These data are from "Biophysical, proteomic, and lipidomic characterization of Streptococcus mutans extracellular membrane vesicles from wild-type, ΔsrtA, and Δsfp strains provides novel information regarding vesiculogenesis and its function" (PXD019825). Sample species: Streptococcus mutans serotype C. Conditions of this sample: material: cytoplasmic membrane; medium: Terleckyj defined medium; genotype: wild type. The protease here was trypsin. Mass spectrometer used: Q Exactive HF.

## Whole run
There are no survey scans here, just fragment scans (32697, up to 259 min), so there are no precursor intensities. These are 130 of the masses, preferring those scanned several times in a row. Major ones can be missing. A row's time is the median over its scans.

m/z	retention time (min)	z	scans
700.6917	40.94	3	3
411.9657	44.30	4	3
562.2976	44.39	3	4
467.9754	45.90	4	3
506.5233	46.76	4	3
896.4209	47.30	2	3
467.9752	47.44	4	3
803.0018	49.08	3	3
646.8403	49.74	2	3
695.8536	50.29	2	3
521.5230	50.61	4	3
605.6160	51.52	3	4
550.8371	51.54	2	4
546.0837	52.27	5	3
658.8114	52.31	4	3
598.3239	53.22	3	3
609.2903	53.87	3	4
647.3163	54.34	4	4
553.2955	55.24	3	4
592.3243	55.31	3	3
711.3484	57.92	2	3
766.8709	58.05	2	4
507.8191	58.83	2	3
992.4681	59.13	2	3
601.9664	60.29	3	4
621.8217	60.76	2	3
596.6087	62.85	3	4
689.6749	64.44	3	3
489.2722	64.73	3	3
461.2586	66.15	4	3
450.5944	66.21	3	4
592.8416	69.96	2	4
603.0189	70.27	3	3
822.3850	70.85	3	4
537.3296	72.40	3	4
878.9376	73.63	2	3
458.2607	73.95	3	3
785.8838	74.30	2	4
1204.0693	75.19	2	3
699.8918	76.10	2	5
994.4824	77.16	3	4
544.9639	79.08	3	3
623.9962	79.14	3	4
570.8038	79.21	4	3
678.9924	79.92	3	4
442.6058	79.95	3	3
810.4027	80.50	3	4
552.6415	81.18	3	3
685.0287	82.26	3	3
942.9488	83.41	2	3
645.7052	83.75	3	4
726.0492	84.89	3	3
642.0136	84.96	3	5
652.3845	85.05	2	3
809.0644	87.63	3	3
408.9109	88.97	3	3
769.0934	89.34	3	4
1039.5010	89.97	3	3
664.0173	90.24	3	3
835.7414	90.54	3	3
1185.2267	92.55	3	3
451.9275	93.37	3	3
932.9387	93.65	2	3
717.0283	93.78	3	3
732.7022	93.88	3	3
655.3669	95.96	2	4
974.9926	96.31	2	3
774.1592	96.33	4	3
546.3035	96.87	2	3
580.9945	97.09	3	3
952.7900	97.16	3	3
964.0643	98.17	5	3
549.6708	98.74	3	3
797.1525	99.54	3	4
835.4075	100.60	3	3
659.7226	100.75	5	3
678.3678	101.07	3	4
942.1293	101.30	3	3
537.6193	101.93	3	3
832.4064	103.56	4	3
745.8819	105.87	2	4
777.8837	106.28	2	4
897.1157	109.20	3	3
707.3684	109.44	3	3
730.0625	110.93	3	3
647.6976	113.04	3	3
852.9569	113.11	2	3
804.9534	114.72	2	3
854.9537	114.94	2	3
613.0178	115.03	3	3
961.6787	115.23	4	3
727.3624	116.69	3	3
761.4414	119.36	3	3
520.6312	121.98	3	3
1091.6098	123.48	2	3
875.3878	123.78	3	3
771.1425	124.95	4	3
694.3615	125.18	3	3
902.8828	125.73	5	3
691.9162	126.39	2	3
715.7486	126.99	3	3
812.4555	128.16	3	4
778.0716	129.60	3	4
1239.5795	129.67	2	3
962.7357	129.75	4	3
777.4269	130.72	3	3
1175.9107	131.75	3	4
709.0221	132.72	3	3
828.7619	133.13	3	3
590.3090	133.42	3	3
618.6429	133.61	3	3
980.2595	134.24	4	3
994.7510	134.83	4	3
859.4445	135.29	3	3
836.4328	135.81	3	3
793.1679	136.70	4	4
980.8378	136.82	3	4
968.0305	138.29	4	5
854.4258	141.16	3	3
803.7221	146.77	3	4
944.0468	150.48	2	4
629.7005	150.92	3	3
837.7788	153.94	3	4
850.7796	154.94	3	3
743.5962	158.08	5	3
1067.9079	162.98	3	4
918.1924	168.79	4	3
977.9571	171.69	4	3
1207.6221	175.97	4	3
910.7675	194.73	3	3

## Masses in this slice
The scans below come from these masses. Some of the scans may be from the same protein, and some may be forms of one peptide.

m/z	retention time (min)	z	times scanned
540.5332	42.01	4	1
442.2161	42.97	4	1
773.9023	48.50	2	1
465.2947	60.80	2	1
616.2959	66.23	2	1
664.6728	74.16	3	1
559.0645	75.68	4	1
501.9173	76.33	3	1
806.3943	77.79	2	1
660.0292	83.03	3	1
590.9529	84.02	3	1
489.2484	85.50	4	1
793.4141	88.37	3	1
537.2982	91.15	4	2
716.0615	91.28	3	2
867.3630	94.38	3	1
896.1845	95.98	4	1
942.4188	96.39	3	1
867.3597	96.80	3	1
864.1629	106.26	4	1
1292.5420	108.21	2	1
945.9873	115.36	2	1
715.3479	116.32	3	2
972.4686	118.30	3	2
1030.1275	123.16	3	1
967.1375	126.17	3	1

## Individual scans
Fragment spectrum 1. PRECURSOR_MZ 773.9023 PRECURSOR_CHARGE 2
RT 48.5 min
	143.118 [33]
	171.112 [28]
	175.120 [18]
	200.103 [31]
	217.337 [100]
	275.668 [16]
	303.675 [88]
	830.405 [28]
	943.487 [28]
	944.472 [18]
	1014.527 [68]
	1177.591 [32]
Top hit: AVAQYAIN(+0.98)QGQNLR (prob. 35%); else AVAQYAINQGQ(+0.98)NLR (prob. 20%); else AVAQYAINQ(+0.98)GQNLR (prob. 15%); else AVAQYAINQGQN(+0.98)LR (prob. 15%)
Labelled peaks for the first candidate: 1014.53: y9; 143.12: a2; 1177.59: y10; 200.10: internal AQ; 171.11: b2; 943.49: y8; 830.41: y7; 175.12: y1

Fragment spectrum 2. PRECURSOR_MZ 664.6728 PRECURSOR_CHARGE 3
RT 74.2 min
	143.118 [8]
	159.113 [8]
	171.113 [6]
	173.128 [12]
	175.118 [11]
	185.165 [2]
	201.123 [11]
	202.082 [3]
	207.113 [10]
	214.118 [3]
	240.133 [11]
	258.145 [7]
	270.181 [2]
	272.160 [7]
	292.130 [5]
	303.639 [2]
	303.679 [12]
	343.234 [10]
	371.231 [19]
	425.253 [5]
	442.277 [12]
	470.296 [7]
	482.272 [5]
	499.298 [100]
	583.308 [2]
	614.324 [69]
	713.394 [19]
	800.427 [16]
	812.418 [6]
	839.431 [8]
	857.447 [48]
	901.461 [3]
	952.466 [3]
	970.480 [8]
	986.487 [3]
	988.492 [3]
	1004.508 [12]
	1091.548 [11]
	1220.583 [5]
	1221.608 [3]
Top hit: VTGLVNSTESFGSVDGPGIR (prob. 99%)
Labelled peaks: 499.30: y5; 614.32: y6; 857.45: y9; 713.39: y7; 371.23: b4; 800.43: y8; 173.13: a2; 442.28: y4; 1004.51: y10; 1091.55: y11; 201.12: b2; 175.12: y1; 240.13: b3-H2O; 343.23: a4; 839.43: y9-H2O; 970.48: b10-H2O; 143.12: internal GL-CO; 258.15: b3; 272.16: internal TGL; 470.30: b5; 171.11: internal GL; 482.27: y5-NH3; 1220.58: y12; 425.25: y4-NH3; 292.13: internal SFG; 988.49: b10; 901.46: b9; 214.12: internal VN; 202.08: internal NS; 270.18: internal GLV

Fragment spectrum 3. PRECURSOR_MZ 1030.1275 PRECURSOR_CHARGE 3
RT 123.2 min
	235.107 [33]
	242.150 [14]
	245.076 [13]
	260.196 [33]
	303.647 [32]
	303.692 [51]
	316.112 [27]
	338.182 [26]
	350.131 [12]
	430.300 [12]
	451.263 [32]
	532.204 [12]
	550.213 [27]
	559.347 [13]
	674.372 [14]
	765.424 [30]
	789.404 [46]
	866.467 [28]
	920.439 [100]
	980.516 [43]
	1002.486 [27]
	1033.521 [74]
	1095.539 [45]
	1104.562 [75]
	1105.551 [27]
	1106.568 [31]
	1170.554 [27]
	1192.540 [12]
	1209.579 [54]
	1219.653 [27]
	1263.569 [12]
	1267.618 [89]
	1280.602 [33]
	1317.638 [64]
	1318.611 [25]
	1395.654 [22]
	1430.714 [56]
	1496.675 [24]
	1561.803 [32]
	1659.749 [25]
Top hit: SFDEASTM(+15.99)YDSLNSGSIYALMDDEAVLK (prob. 90%)
Labelled peaks: 920.44: y8; 1267.62: y11; 1104.56: y10; 1033.52: y9; 789.40: y7; 235.11: b2; 260.20: y2; 550.21: b5; 316.11: internal DEA; 674.37: y6; 559.35: y5; 430.30: y4; 350.13: b3; 532.20: b5-H2O
Probable co-eluting peptide: LQMDLLGHDFFIYTDANDNTTNVLYR, 3+, precursor 1030.50. Ions: 242.15: b2; 338.18: y2; 451.26: y3; 765.42: y6; 866.47: y7; 980.52: y8; 1095.54: y9; 1170.55: b10; 1209.58: y10; 1395.65: y12; 1430.71: b12; 1659.75: y14

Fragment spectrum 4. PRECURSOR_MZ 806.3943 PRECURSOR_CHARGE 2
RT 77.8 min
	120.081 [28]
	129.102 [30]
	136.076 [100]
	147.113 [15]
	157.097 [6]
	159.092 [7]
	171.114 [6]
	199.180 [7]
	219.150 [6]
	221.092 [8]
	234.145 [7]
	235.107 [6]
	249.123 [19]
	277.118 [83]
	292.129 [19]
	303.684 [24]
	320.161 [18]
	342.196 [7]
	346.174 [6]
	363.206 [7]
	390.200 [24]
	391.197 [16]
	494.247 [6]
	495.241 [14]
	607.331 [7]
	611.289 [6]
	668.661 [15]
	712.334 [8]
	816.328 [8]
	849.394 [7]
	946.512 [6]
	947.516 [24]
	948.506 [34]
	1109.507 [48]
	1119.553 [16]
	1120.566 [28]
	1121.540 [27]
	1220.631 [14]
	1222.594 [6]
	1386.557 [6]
Top hit: FEILPYHTMGEFK (prob. 99%)
Labelled peaks: 136.08: imm Y; 277.12: b2; 1109.51: y9; 129.10: y1-H2O; 120.08: imm F; 390.20: b3; 249.12: a2; 147.11: y1; 712.33: y6; 849.39: y7; 611.29: y5; 1222.59: y10

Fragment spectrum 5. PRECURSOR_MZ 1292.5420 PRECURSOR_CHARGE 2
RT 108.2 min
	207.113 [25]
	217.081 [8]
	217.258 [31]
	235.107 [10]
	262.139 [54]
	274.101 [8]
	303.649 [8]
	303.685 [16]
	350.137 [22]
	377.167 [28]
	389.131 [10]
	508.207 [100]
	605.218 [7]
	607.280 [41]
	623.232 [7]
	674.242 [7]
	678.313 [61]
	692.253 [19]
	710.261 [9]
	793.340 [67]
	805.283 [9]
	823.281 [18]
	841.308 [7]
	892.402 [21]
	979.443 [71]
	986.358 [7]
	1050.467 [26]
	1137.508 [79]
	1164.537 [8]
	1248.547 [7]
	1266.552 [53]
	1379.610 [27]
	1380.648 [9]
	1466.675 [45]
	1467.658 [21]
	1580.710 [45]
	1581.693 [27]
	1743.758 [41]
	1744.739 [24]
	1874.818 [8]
Top hit: SFDTGDSMYNSLESASVDAVMDDK (prob. 99%)
Labelled peaks: 508.21: b5; 1137.51: y11; 979.44: y9; 793.34: y7; 678.31: y6; 262.14: y2; 1266.55: y12; 1580.71: y15; 1466.68: y14; 607.28: y5; 1743.76: y16; 377.17: y3; 1050.47: y10; 207.11: a2; 350.14: b3; 892.40: y8; 692.25: b7-H2O; 823.28: b8-H2O; 235.11: b2; 389.13: internal DTGD; 710.26: b7; 217.08: internal DT; 1874.82: y17; 623.23: b6; 986.36: b9-H2O; 1248.55: y12-H2O; 841.31: b8; 605.22: b6-H2O

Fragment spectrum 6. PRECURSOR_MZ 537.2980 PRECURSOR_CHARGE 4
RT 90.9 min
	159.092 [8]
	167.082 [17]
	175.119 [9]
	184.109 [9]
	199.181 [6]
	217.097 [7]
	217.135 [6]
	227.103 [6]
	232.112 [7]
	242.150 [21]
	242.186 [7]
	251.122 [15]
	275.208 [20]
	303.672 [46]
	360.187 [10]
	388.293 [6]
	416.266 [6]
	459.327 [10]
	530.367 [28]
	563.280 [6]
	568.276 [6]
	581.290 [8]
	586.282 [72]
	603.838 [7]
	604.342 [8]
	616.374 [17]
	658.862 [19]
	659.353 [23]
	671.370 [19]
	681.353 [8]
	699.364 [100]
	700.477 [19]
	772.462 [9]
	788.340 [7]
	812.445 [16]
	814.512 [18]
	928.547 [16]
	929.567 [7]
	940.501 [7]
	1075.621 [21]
Top hit: KGSSPELIQMFNNGLAALKK (prob. 99%)
Labelled peaks: 699.36: b7; 586.28: b6; 530.37: y5; 659.35: y12-NH3²⁺; 242.15: internal IQ; 1075.62: y10; 275.21: y2; 700.48: y7; 671.37: a7; 814.51: y8; 812.45: b8; 928.55: y9; 459.33: y4; 360.19: b4; 604.34: y11²⁺ M+1; 681.35: b7-H2O; 603.84: y11²⁺; 940.50: b9; 242.19: internal LK; 227.10: internal PE; 568.28: b6-H2O; 388.29: y3

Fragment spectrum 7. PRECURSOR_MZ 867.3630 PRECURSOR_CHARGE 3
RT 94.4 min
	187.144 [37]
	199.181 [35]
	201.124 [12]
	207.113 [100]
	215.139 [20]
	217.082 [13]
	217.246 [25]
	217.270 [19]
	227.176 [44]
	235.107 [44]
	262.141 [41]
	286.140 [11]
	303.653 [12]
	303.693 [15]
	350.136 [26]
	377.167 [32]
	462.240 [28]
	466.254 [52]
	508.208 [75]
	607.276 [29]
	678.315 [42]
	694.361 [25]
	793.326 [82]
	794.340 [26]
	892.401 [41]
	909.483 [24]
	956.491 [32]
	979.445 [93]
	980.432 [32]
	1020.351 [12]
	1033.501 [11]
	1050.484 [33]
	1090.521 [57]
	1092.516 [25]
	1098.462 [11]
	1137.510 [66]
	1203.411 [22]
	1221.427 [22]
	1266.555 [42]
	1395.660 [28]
Relative to scan 5, the neutral mass is about 16.00 Da heavier. Recurring here: that scan's y5, y6, y7, y8, y9, y10, y11 and y12.
Top hit: SFDTGDSM(+15.99)YNSLESASVDAVMDDK (prob. 99%)
Labelled peaks: 207.11: a2; 979.45: y9; 793.33: y7; 508.21: b5; 1137.51: y11; 235.11: b2; 1266.56: y12; 678.32: y6; 262.14: y2; 892.40: y8; 1050.48: y10; 377.17: y3; 980.43: y18-H2O²⁺; 607.28: y5; 350.14: b3; 1203.41: b11-H2O; 1221.43: b11; 217.08: internal DT; 1020.35: b9; 201.12: internal SL; 286.14: internal VDA

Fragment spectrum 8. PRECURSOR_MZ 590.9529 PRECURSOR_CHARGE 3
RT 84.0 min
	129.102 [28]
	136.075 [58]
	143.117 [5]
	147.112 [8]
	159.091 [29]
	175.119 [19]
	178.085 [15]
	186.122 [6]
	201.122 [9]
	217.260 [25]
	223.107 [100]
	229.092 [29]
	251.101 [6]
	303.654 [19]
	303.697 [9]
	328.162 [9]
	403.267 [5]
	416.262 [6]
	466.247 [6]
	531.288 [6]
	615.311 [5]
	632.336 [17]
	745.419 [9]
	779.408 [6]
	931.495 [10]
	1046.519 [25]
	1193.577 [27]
Top hit: SYNNVFDWLNDQKK (prob. 99%)
Labelled peaks: 223.11: a2; 136.08: imm Y; 159.09: imm W; 229.09: internal NN; 129.10: y1-H2O; 1193.58: y9; 1046.52: y8; 632.34: y5; 931.50: y7; 745.42: y6; 328.16: internal NNV; 147.11: y1; 466.25: y7²⁺; 251.10: b2; 403.27: y3; 615.31: y5-NH3

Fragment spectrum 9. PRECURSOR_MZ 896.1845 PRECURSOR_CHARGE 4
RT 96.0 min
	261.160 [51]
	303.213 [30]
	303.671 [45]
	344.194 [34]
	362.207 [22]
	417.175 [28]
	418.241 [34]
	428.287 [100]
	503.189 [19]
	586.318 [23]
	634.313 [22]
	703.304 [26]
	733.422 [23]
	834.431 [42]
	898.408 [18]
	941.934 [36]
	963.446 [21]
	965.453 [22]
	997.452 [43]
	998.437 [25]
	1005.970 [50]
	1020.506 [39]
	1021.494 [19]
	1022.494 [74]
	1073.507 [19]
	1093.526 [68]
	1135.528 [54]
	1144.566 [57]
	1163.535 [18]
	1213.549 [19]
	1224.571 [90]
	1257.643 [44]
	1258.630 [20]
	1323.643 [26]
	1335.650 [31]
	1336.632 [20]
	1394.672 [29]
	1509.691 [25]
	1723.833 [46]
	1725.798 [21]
Top hit: IKTENPGFDAALNTVQSSQADAVMAGMSITDDRK (prob. 99%)
Labelled peaks: 1224.57: y11; 1022.49: y9; 1093.53: y10; 1144.57: b11; 1005.97: y19²⁺; 1257.64: b12; 997.45: y19-NH3²⁺; 834.43: y7; 941.93: y18²⁺; 418.24: y3; 303.21: y2; 1394.67: y13; 417.18: internal PGFD; 1323.64: y12; 1509.69: y14; 586.32: b5; 634.31: y5; 1725.80: y33-H2O²⁺; 1073.51: b10; 898.41: y17²⁺

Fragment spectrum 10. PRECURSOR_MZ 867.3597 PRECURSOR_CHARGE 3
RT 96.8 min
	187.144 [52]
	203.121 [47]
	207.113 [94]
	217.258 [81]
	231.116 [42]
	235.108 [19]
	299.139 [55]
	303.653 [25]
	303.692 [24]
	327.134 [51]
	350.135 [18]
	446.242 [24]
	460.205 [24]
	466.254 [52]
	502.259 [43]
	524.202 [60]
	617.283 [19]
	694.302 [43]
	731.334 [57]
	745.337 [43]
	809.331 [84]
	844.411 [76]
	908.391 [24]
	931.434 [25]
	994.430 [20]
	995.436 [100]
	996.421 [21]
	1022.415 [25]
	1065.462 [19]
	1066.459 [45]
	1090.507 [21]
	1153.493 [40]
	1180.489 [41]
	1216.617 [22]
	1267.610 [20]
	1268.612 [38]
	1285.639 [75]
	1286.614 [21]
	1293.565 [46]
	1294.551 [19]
Relative to scan 5, the neutral mass is about 15.99 Da heavier. The peaks in common include that scan's b2 and b3. Moved by the same mass: that scan's y6 to 694.30, y7 to 809.33, y8 to 908.39, y9 to 995.44, y10 to 1066.46.
Top hit: SFDTGDSMYNSLESASVDAVM(+15.99)DDK (prob. 90%)
Labelled peaks: 995.44: y9; 207.11: a2; 809.33: y7; 524.20: y4; 1066.46: y10; 745.34: y7-CH4SO; 694.30: y6; 1153.49: y11; 931.43: y9-CH4SO; 460.21: y4-CH4SO; 908.39: y8; 235.11: b2; 350.14: b3

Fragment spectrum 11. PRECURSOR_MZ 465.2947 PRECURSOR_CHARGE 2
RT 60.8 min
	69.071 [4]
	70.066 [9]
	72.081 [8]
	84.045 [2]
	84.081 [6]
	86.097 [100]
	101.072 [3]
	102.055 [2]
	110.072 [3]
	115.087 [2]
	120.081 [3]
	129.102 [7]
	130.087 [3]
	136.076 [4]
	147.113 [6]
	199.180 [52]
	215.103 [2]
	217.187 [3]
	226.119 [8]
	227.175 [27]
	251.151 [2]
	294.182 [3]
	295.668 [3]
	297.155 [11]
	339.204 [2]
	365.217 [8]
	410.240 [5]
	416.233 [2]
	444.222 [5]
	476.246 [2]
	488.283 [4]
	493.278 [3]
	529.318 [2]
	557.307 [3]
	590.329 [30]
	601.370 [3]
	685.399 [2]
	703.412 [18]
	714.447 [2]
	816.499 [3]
Top hit: IILPQAFK (prob. 99%)
Labelled peaks: 86.10: imm L/I; 199.18: a2; 590.33: y5; 227.18: b2; 703.41: y6; 297.16: internal PQA; 70.07: imm P; 226.12: internal PQ; 365.22: y3; 129.10: y1-H2O; 84.08: imm K-NH3; 147.11: y1; 410.24: internal LPQA; 444.22: internal PQAF; 101.07: imm Q; 295.67: y5²⁺; 294.18: y2; 816.50: y7; 493.28: y4; 130.09: y1-NH3; 120.08: imm F; 476.25: y4-NH3; 84.05: imm Q-NH3; 339.20: internal LPQ

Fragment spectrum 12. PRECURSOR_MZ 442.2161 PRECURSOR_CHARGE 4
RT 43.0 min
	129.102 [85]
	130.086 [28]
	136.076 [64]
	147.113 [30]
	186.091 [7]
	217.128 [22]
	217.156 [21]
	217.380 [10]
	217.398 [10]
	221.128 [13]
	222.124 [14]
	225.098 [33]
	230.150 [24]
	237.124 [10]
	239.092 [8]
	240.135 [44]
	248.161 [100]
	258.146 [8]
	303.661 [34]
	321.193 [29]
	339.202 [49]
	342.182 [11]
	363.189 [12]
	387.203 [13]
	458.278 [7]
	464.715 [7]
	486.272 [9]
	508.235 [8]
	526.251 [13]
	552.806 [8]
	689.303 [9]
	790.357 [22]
Top hit: EKVFTFSHTYYDTK (prob. 99%)
Labelled peaks: 248.16: y2; 129.10: y1-H2O; 136.08: imm Y; 339.20: b3-H2O; 240.14: b2-H2O; 225.10: internal SH; 147.11: y1; 130.09: y1-NH3; 230.15: a2; 790.36: y6; 526.25: y4; 363.19: y3; 486.27: b4-H2O; 689.30: y5; 258.15: b2; 508.24: y4-H2O

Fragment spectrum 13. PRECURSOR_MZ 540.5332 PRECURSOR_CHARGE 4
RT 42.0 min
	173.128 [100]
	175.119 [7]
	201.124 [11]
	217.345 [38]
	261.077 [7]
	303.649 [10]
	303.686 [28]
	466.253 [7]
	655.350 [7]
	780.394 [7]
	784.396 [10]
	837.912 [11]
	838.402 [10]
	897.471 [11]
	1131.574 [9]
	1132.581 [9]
Top hit: TVGVKN(+0.98)GTAAQSFLEKHQDK (prob. 90%)
Labelled peaks: 173.13: a2; 837.91: y15²⁺; 897.47: y7; 201.12: b2; 784.40: y6; 1132.58: y9 M+1; 1131.57: y9; 655.35: y5; 780.39: y14²⁺

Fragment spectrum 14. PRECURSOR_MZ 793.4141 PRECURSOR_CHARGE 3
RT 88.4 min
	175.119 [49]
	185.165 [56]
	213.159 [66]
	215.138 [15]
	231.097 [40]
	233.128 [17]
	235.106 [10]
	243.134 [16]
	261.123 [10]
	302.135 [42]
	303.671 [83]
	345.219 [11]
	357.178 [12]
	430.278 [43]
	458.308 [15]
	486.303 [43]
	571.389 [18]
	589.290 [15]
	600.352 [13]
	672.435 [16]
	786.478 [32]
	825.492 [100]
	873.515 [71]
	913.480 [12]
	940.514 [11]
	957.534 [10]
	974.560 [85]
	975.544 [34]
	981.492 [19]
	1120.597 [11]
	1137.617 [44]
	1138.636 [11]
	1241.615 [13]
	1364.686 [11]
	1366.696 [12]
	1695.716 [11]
Top hit: KKIFDFSDPYYTSNTLLAVR (prob. 99%)
Labelled peaks: 974.56: y9; 873.52: y8; 175.12: y1; 1137.62: y10; 786.48: y7; 981.49: b8; 571.39: y5; 672.44: y6; 458.31: y4; 1241.62: b10; 1120.60: y10-NH3; 345.22: y3; 957.53: y9-NH3
Probable co-eluting peptide: LVIENLEDSYNFDPKNPTLR, 3+, precursor 793.07. Ions: 213.16: b2; 486.30: y4; 825.49: y7; 940.51: y8; 1364.69: y11

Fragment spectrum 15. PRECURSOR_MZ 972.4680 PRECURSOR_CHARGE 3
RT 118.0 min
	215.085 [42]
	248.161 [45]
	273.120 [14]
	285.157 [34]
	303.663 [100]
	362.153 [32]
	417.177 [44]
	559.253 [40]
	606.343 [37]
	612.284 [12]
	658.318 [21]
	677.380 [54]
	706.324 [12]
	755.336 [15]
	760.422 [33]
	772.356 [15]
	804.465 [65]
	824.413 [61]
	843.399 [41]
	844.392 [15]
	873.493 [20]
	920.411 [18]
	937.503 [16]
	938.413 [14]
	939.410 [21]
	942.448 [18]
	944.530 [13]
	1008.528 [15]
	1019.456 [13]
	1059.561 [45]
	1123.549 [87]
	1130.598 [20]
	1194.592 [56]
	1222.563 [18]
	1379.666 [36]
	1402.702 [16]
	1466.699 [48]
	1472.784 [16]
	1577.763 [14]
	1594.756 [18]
Top hit: MTFPGFDAAVNAVQSGQADALM(+15.99)AGTTVTK (prob. 90%)
Labelled peaks: 1123.55: y11; 824.41: y8; 1194.59: y12; 677.38: y7; 1466.70: y15; 1059.56: y11-CH4SO; 248.16: y2; 417.18: internal PGFD; 215.09: b2-H2O; 606.34: y6; 1379.67: y14; 362.15: b3-H2O; 1130.60: y12-CH4SO; 873.49: y9-CH4SO; 1594.76: y16; 920.41: b9-H2O; 1222.56: b12; 937.50: y9; 1402.70: y15-CH4SO; 1008.53: y10; 1577.76: y16-NH3; 938.41: b9; 273.12: internal QSG; 944.53: y10-CH4SO; 1019.46: b10-H2O

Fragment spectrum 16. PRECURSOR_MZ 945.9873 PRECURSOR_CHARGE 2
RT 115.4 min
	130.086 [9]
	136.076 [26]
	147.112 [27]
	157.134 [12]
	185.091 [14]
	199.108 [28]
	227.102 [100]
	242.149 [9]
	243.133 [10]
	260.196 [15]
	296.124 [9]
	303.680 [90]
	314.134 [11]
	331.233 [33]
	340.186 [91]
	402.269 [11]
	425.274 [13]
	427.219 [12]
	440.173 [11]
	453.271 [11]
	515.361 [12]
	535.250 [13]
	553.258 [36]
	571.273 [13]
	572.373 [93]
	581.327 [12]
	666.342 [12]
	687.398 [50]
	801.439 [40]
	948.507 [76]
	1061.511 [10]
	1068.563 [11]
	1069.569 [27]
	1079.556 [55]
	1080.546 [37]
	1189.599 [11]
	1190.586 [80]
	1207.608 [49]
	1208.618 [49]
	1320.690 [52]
Top hit: GSSPELIQMFNN(+0.98)GLAALK (prob. 99%)
Labelled peaks: 227.10: internal PE; 572.37: y6; 340.19: internal PEL; 1190.59: y11-NH3; 948.51: y9; 1079.56: y10; 1320.69: y12; 687.40: y7; 1207.61: y11; 1208.62: y11 M+1; 801.44: y8; 553.26: b6-H2O; 331.23: y3; 199.11: internal PE-CO; 147.11: y1; 260.20: y2; 185.09: internal SP; 571.27: b6; 581.33: internal PELIQ; 515.36: y5; 427.22: internal SPEL; 666.34: b7-H2O; 314.13: internal SPE; 402.27: y4; 453.27: internal PELI; 440.17: b5-H2O; 243.13: internal EL; 130.09: y1-NH3; 296.12: internal SPE-H2O; 242.15: internal IQ

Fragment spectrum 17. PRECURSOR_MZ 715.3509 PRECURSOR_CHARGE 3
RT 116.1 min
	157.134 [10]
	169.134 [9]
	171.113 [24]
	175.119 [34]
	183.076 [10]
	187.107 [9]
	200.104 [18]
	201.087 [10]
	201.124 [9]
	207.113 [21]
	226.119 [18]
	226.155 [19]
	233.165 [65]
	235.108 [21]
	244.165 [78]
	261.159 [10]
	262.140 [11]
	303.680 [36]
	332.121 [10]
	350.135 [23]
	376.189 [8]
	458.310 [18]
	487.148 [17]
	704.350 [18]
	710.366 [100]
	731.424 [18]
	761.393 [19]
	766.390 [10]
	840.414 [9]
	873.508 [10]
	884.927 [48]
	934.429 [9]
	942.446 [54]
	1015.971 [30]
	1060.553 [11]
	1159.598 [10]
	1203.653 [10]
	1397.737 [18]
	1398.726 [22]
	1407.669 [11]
Top hit: IFDFSDPYYTSNTLLAVR with a sodium ion in place of a proton (+21.982 Da); the site is not settled (prob. 40%)
Labelled peaks: 233.17: a2; 942.45: y16²⁺; 884.93: y15²⁺; 175.12: y1; 1015.97: y17²⁺; 350.14: internal DFS; 458.31: y4; 1397.74: y12; 873.51: y8; 261.16: b2; 332.12: internal DFS-H2O; 376.19: b3

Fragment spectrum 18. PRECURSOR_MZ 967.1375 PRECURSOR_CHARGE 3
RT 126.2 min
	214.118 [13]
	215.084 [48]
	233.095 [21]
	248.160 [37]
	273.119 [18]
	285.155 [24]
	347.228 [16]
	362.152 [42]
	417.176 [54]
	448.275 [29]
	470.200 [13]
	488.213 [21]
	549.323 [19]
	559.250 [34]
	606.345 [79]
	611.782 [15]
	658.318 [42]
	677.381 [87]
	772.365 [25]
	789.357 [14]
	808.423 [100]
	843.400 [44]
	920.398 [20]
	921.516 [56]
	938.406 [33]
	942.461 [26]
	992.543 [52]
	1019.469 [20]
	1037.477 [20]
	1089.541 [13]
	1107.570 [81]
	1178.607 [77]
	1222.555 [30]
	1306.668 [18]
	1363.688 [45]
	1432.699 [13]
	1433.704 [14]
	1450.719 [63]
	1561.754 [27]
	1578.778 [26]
Against scan 15, the neutral mass is about 15.99 Da lighter. Shared peaks include that scan's b9, b12, y2, y6 and y7. Moved by the same mass: that scan's y8 to 808.42, y10 to 992.54, y11 to 1107.57, y12 to 1178.61, y14 to 1363.69.
Top hit: MTFPGFDAAVNAVQSGQADALMAGTTVTK (prob. 99%)
Labelled peaks: 808.42: y8; 677.38: y7; 1107.57: y11; 606.35: y6; 1178.61: y12; 1450.72: y15; 417.18: internal PGFD; 992.54: y10; 215.08: b2-H2O; 1363.69: y14; 362.15: b3-H2O; 248.16: y2; 559.25: internal PGFDAA; 938.41: b9; 1222.56: b12; 448.28: y4; 1561.75: y16-NH3; 1578.78: y16; 285.16: internal AVN; 233.10: b2; 488.21: internal PGFDA; 1019.47: b10-H2O; 920.40: b9-H2O; 1037.48: b10; 549.32: y5; 273.12: internal QSG; 1306.67: y13; 347.23: y3; 1433.70: y15-NH3; 1432.70: y15-H2O; 214.12: internal VN

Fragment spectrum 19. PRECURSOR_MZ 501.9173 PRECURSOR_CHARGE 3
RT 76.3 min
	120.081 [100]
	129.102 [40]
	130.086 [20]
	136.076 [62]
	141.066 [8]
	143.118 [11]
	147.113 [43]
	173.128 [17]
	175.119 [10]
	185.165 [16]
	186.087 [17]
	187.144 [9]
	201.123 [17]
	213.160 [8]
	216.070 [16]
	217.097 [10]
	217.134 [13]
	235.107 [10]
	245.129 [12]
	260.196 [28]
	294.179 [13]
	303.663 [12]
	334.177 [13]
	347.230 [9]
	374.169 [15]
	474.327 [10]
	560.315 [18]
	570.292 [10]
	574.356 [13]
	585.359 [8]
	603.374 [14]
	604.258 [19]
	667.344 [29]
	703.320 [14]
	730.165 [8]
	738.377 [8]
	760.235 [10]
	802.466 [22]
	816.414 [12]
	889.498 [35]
Top hit: IVSDSTYAPFEFK (prob. 99%)
Labelled peaks: 120.08: imm F; 136.08: imm Y; 147.11: y1; 129.10: y1-H2O; 667.34: y5; 130.09: y1-NH3; 185.17: a2; 374.17: internal PFE; 217.13: internal PF-CO; 334.18: y5²⁺; 294.18: y2; 245.13: internal PF; 235.11: internal YA; 570.29: y4; 213.16: b2; 738.38: y6

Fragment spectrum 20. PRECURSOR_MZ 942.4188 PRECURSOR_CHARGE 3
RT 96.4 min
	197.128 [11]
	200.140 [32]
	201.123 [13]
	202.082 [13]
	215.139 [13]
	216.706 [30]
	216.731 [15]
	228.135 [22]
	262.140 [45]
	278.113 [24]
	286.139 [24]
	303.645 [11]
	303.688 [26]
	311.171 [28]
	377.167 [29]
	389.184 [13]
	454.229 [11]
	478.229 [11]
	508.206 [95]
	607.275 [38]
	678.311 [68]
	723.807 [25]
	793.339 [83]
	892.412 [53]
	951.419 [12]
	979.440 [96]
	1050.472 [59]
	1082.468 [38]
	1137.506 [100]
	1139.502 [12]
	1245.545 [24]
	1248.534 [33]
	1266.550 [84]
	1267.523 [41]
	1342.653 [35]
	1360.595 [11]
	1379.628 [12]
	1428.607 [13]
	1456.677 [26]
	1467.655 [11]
Relative to scan 5, this peptide measures about 241.17 Da heavier. The peaks in common include scan 5's y5, y6, y7, y8, y9, y10, y11 and y12.
Top hit: IKSFDTGDSMYNSLESASVDAVMDDK (prob. 99%)
Labelled peaks: 1137.51: y11; 979.44: y9; 508.21: y4; 1266.55: y12; 793.34: y7; 678.31: y6; 1050.47: y10; 892.41: y8; 262.14: y2; 607.28: y5; 1248.53: y12-H2O; 377.17: y3; 723.81: b13²⁺; 278.11: internal YN; 1245.55: b11; 286.14: internal VDA; 201.12: internal SL; 202.08: internal NS; 1428.61: b13-H2O; 1379.63: y13; 478.23: internal KSFD

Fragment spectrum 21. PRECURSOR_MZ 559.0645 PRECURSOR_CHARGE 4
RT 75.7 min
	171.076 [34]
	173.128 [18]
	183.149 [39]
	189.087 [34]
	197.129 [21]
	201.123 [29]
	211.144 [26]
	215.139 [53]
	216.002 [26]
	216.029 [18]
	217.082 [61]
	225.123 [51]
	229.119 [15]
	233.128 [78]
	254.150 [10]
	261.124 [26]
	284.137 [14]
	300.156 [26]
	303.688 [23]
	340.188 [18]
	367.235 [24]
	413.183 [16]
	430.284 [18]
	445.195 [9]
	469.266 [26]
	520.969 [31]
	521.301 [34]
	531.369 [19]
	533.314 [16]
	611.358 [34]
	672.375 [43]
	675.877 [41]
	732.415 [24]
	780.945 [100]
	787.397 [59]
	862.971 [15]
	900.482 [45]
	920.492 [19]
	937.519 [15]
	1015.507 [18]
Top hit: ELGIPYPLEGVKPPTPDRVR (prob. 90%)
Labelled peaks: 780.95: y14²⁺; 215.14: a2; 225.12: b2-H2O; 675.88: y12²⁺; 611.36: y11²⁺; 521.30: y14³⁺ M+1; 520.97: y14³⁺; 469.27: y8²⁺; 300.16: b3; 732.42: y13²⁺; 920.49: y8-NH3; 430.28: y3; 340.19: internal PLE; 533.31: y9²⁺; 937.52: y8

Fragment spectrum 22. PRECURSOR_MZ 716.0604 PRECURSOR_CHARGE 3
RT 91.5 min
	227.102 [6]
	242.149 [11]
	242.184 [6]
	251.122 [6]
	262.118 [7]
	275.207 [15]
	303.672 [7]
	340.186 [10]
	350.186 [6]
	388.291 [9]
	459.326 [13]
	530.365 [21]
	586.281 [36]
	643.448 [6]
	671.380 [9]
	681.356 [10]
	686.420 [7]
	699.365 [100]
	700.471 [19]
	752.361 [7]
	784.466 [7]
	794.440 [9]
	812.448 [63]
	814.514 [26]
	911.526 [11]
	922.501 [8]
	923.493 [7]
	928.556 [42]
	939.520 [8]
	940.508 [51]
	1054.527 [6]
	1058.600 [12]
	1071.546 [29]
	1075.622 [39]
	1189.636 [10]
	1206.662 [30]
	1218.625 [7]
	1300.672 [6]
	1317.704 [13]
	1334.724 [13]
Same neutral mass as scan 6, at another charge. Shared peaks include scan 6's y2, y3, y4, y5, y7, y8, y9 and y10.
Top hit: KGSSPELIQMFNNGLAALKK (prob. 99%)
Labelled peaks: 699.37: b7; 812.45: b8; 940.51: b9; 928.56: y9; 1075.62: y10; 586.28: b6; 1206.66: y11; 1071.55: b10; 814.51: y8; 530.37: y5; 700.47: y7; 275.21: y2; 459.33: y4; 1334.72: y12; 1317.70: y12-NH3; 1058.60: y10-NH3; 911.53: y9-NH3; 242.15: internal IQ; 1189.64: y11-NH3; 340.19: internal PEL; 681.36: b7-H2O; 388.29: y3; 794.44: b8-H2O; 922.50: b9-H2O; 262.12: internal FN; 1218.63: b11; 752.36: b14²⁺; 242.18: internal LK; 643.45: y6; 1054.53: b10-NH3; 350.19: b7²⁺; 227.10: internal PE

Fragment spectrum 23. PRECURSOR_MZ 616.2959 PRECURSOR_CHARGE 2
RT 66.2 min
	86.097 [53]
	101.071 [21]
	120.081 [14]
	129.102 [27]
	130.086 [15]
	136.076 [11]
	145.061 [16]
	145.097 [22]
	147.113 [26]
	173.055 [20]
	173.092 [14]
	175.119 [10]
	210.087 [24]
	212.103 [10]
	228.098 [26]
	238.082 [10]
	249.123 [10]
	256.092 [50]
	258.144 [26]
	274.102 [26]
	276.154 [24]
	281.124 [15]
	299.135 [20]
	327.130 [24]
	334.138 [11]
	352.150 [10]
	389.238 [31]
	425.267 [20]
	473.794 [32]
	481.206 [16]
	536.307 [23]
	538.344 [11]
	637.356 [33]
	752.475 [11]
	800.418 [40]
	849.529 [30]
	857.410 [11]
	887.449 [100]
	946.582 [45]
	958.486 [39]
Top hit: N(+0.98)GTASYTFLEK (prob. 98%)
Labelled peaks: 887.45: y7; 86.10: imm L/I; 256.09: b3-H2O; 800.42: y6; 958.49: y8; 637.36: y5; 389.24: y3; 129.10: y1-H2O; 147.11: y1; 274.10: b3; 258.14: y2-H2O; 327.13: b4-H2O; 276.15: y2; 536.31: y4; 145.10: internal TA-CO; 173.06: b2; 145.06: a2; 130.09: y1-NH3; 120.08: imm F; 173.09: internal TA; 136.08: imm Y; 334.14: internal SYT-H2O; 249.12: internal TF; 352.15: internal SYT

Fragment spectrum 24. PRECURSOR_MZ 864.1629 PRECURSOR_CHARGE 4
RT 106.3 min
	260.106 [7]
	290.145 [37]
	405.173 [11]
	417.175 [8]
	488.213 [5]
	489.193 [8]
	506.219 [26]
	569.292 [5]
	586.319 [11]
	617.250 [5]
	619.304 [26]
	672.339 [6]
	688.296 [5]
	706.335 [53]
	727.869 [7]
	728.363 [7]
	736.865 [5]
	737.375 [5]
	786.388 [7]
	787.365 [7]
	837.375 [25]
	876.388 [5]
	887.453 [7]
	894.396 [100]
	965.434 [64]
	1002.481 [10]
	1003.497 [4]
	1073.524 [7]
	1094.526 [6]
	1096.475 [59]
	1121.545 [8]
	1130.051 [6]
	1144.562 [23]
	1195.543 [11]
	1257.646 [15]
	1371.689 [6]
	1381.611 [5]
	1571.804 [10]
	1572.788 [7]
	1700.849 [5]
Relative to scan 9, the neutral mass is about 128.09 Da lighter. Recurring here: that scan's b5, b10, b11 and b12. Moved by the same mass: scan 9's y5 to 506.22 (y4 here), y7 to 706.34 (y6 here), y9 to 894.40 (y8 here), y10 to 965.43 (y9 here), y11 to 1096.48 (y10 here).
Top hit: IKTENPGFDAALNTVQSSQADAVMAGMSITDDR (prob. 99%)
Labelled peaks: 894.40: y8; 965.43: y9; 1096.48: y10; 706.34: y6; 290.15: y2; 506.22: y4; 619.30: y5; 837.38: y7; 1144.56: b11; 1257.65: b12; 405.17: y3; 586.32: b5; 1195.54: y11; 1571.80: b15; 1002.48: b9; 417.18: internal PGFD; 489.19: y4-NH3; 260.11: internal MAG; 728.36: b14-NH3²⁺; 727.87: b14-H2O²⁺; 1073.52: b10; 887.45: b8; 1130.05: b22²⁺; 1371.69: b13; 1094.53: b21²⁺; 569.29: b5-NH3; 1381.61: y13; 876.39: y8-H2O; 736.87: b14²⁺; 488.21: y4-H2O

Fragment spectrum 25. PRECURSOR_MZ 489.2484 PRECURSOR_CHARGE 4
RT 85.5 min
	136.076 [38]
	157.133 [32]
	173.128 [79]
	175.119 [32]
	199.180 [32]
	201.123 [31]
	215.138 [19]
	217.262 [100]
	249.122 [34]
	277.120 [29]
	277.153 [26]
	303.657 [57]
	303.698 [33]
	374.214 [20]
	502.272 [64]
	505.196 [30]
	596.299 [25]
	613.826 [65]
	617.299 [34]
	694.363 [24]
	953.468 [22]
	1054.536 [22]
Top hit: FEILPYHTMGEFKWR (prob. 90%)
Labelled peaks: 136.08: imm Y; 249.12: a2; 175.12: y1; 277.12: b2; 596.30: y9²⁺; 953.47: y7

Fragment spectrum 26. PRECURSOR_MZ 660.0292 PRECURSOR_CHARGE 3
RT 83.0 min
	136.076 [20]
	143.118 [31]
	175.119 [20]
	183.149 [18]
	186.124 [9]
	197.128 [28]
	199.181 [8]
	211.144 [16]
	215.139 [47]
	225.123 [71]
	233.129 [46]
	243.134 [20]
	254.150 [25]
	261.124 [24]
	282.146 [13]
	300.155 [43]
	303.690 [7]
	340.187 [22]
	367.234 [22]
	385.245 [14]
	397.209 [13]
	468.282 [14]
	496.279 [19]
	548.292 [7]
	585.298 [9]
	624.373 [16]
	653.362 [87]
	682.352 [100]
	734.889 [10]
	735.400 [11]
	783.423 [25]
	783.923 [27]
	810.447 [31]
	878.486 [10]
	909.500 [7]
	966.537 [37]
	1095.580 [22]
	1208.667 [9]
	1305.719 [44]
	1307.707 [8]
Against scan 21, the neutral mass is about 255.16 Da lighter. Shared peaks include that scan's b3. Shifted by that mass, divided by the ion's charge: that scan's y3 to 175.12 (y1 here), y8 to 682.35 (y6 here), y12²⁺ to 548.29 (y10²⁺ here), y14²⁺ to 653.36 (y12²⁺ here).
Top hit: ELGIPYPLEGVKPPTPDR (prob. 99%)
Labelled peaks: 682.35: y6; 653.36: y12²⁺; 225.12: b2-H2O; 215.14: a2; 233.13: internal PY-CO; 1305.72: y12; 300.16: b3; 966.54: y9; 810.45: y7; 783.92: y14²⁺ M+1; 783.42: y14²⁺; 261.12: internal PY; 1095.58: y10; 340.19: internal PLE; 243.13: b2; 175.12: y1; 136.08: imm Y; 496.28: internal PLEGV; 183.15: internal IP-CO; 211.14: internal IP; 624.37: internal PLEGVK; 397.21: y7-NH3²⁺; 282.15: b3-H2O; 734.89: y13²⁺; 585.30: y5; 1208.67: y11; 548.29: y10²⁺

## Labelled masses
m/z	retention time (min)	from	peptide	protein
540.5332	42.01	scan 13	TVGVKN(+0.98)GTAAQSFLEKHQDK	ABC transporter substrate-binding protein/permease (A0AAX1K5A2)
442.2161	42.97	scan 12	EKVFTFSHTYYDTK	ABC transporter substrate-binding protein/permease (A0AAX1K5A2)
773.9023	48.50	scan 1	AVAQYAIN(+0.98)QGQNLR (site uncertain)	ABC transporter substrate-binding protein/permease (A0AAX1K5A2)
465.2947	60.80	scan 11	IILPQAFK	ABC transporter substrate-binding protein/permease (A0AAX1K5A2)
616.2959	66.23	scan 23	N(+0.98)GTASYTFLEK	ABC transporter substrate-binding protein/permease (A0AAX1K5A2)
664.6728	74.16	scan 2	VTGLVNSTESFGSVDGPGIR	act
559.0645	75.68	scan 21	ELGIPYPLEGVKPPTPDRVR	act
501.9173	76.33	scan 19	IVSDSTYAPFEFK	ABC transporter substrate-binding protein/permease (A0AAX1K5A2)
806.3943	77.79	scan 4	FEILPYHTMGEFK	act
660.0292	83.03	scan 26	ELGIPYPLEGVKPPTPDR	act
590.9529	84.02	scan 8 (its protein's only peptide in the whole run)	SYNNVFDWLNDQKK	bglB (rests on one peptide)
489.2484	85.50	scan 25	FEILPYHTMGEFKWR	act
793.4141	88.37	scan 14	KKIFDFSDPYYTSNTLLAVR	ABC transporter substrate-binding protein/permease (A0AAX1K5A2)
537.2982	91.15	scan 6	KGSSPELIQMFNNGLAALKK	ABC transporter substrate-binding protein/permease (A0AAX1K5A2)
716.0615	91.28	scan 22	KGSSPELIQMFNNGLAALKK	ABC transporter substrate-binding protein/permease (A0AAX1K5A2)
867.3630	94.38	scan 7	SFDTGDSM(+15.99)YNSLESASVDAVMDDK	ABC transporter substrate-binding protein/permease (A0AAX1K5A2)
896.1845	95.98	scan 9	IKTENPGFDAALNTVQSSQADAVMAGMSITDDRK	ABC transporter substrate-binding protein/permease (A0AAX1K5A2)
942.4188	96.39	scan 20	IKSFDTGDSMYNSLESASVDAVMDDK	ABC transporter substrate-binding protein/permease (A0AAX1K5A2)
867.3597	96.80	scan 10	SFDTGDSMYNSLESASVDAVM(+15.99)DDK	ABC transporter substrate-binding protein/permease (A0AAX1K5A2)
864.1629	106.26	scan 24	IKTENPGFDAALNTVQSSQADAVMAGMSITDDR	ABC transporter substrate-binding protein/permease (A0AAX1K5A2)
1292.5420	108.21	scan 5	SFDTGDSMYNSLESASVDAVMDDK	ABC transporter substrate-binding protein/permease (A0AAX1K5A2)
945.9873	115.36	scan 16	GSSPELIQMFNN(+0.98)GLAALK	ABC transporter substrate-binding protein/permease (A0AAX1K5A2)
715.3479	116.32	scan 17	IFDFSDPYYTSNTLLAVR + a sodium ion in place of a proton (+21.982 Da) (site open) (only a guess)	ABC transporter substrate-binding protein/permease (A0AAX1K5A2), if the peptide is right
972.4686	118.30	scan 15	MTFPGFDAAVNAVQSGQADALM(+15.99)AGTTVTK	ABC transporter substrate-binding protein/permease (A0AAX1K5A2)
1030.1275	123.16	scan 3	SFDEASTM(+15.99)YDSLNSGSIYALMDDEAVLK	ABC transporter substrate-binding protein/permease (A0AAX1K5A2)
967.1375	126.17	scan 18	MTFPGFDAAVNAVQSGQADALMAGTTVTK	ABC transporter substrate-binding protein/permease (A0AAX1K5A2)

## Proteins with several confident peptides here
- Scans 1, 3, 5, 6, 7, 9, 10, 11, 12, 13, 14, 15, 16, 18, 19, 20, 22, 23 and 24: 15 peptides of ABC transporter substrate-binding protein/permease (IGS65_004085, A0AAX1K5A2). These scans cover residues 30-42, 69-97, 100-113, 134-153, 158-197, 314-366, 386-396, 407-434, 461-480 and 649-656 of its 728 residues. Scan 17 may belong here too.
- Scans 2, 4, 21, 25 and 26: 5 peptides of Pyruvate formate-lyase-activating enzyme (act, O68575). These scans cover residues 10-29 and 209-243 of its 263 residues.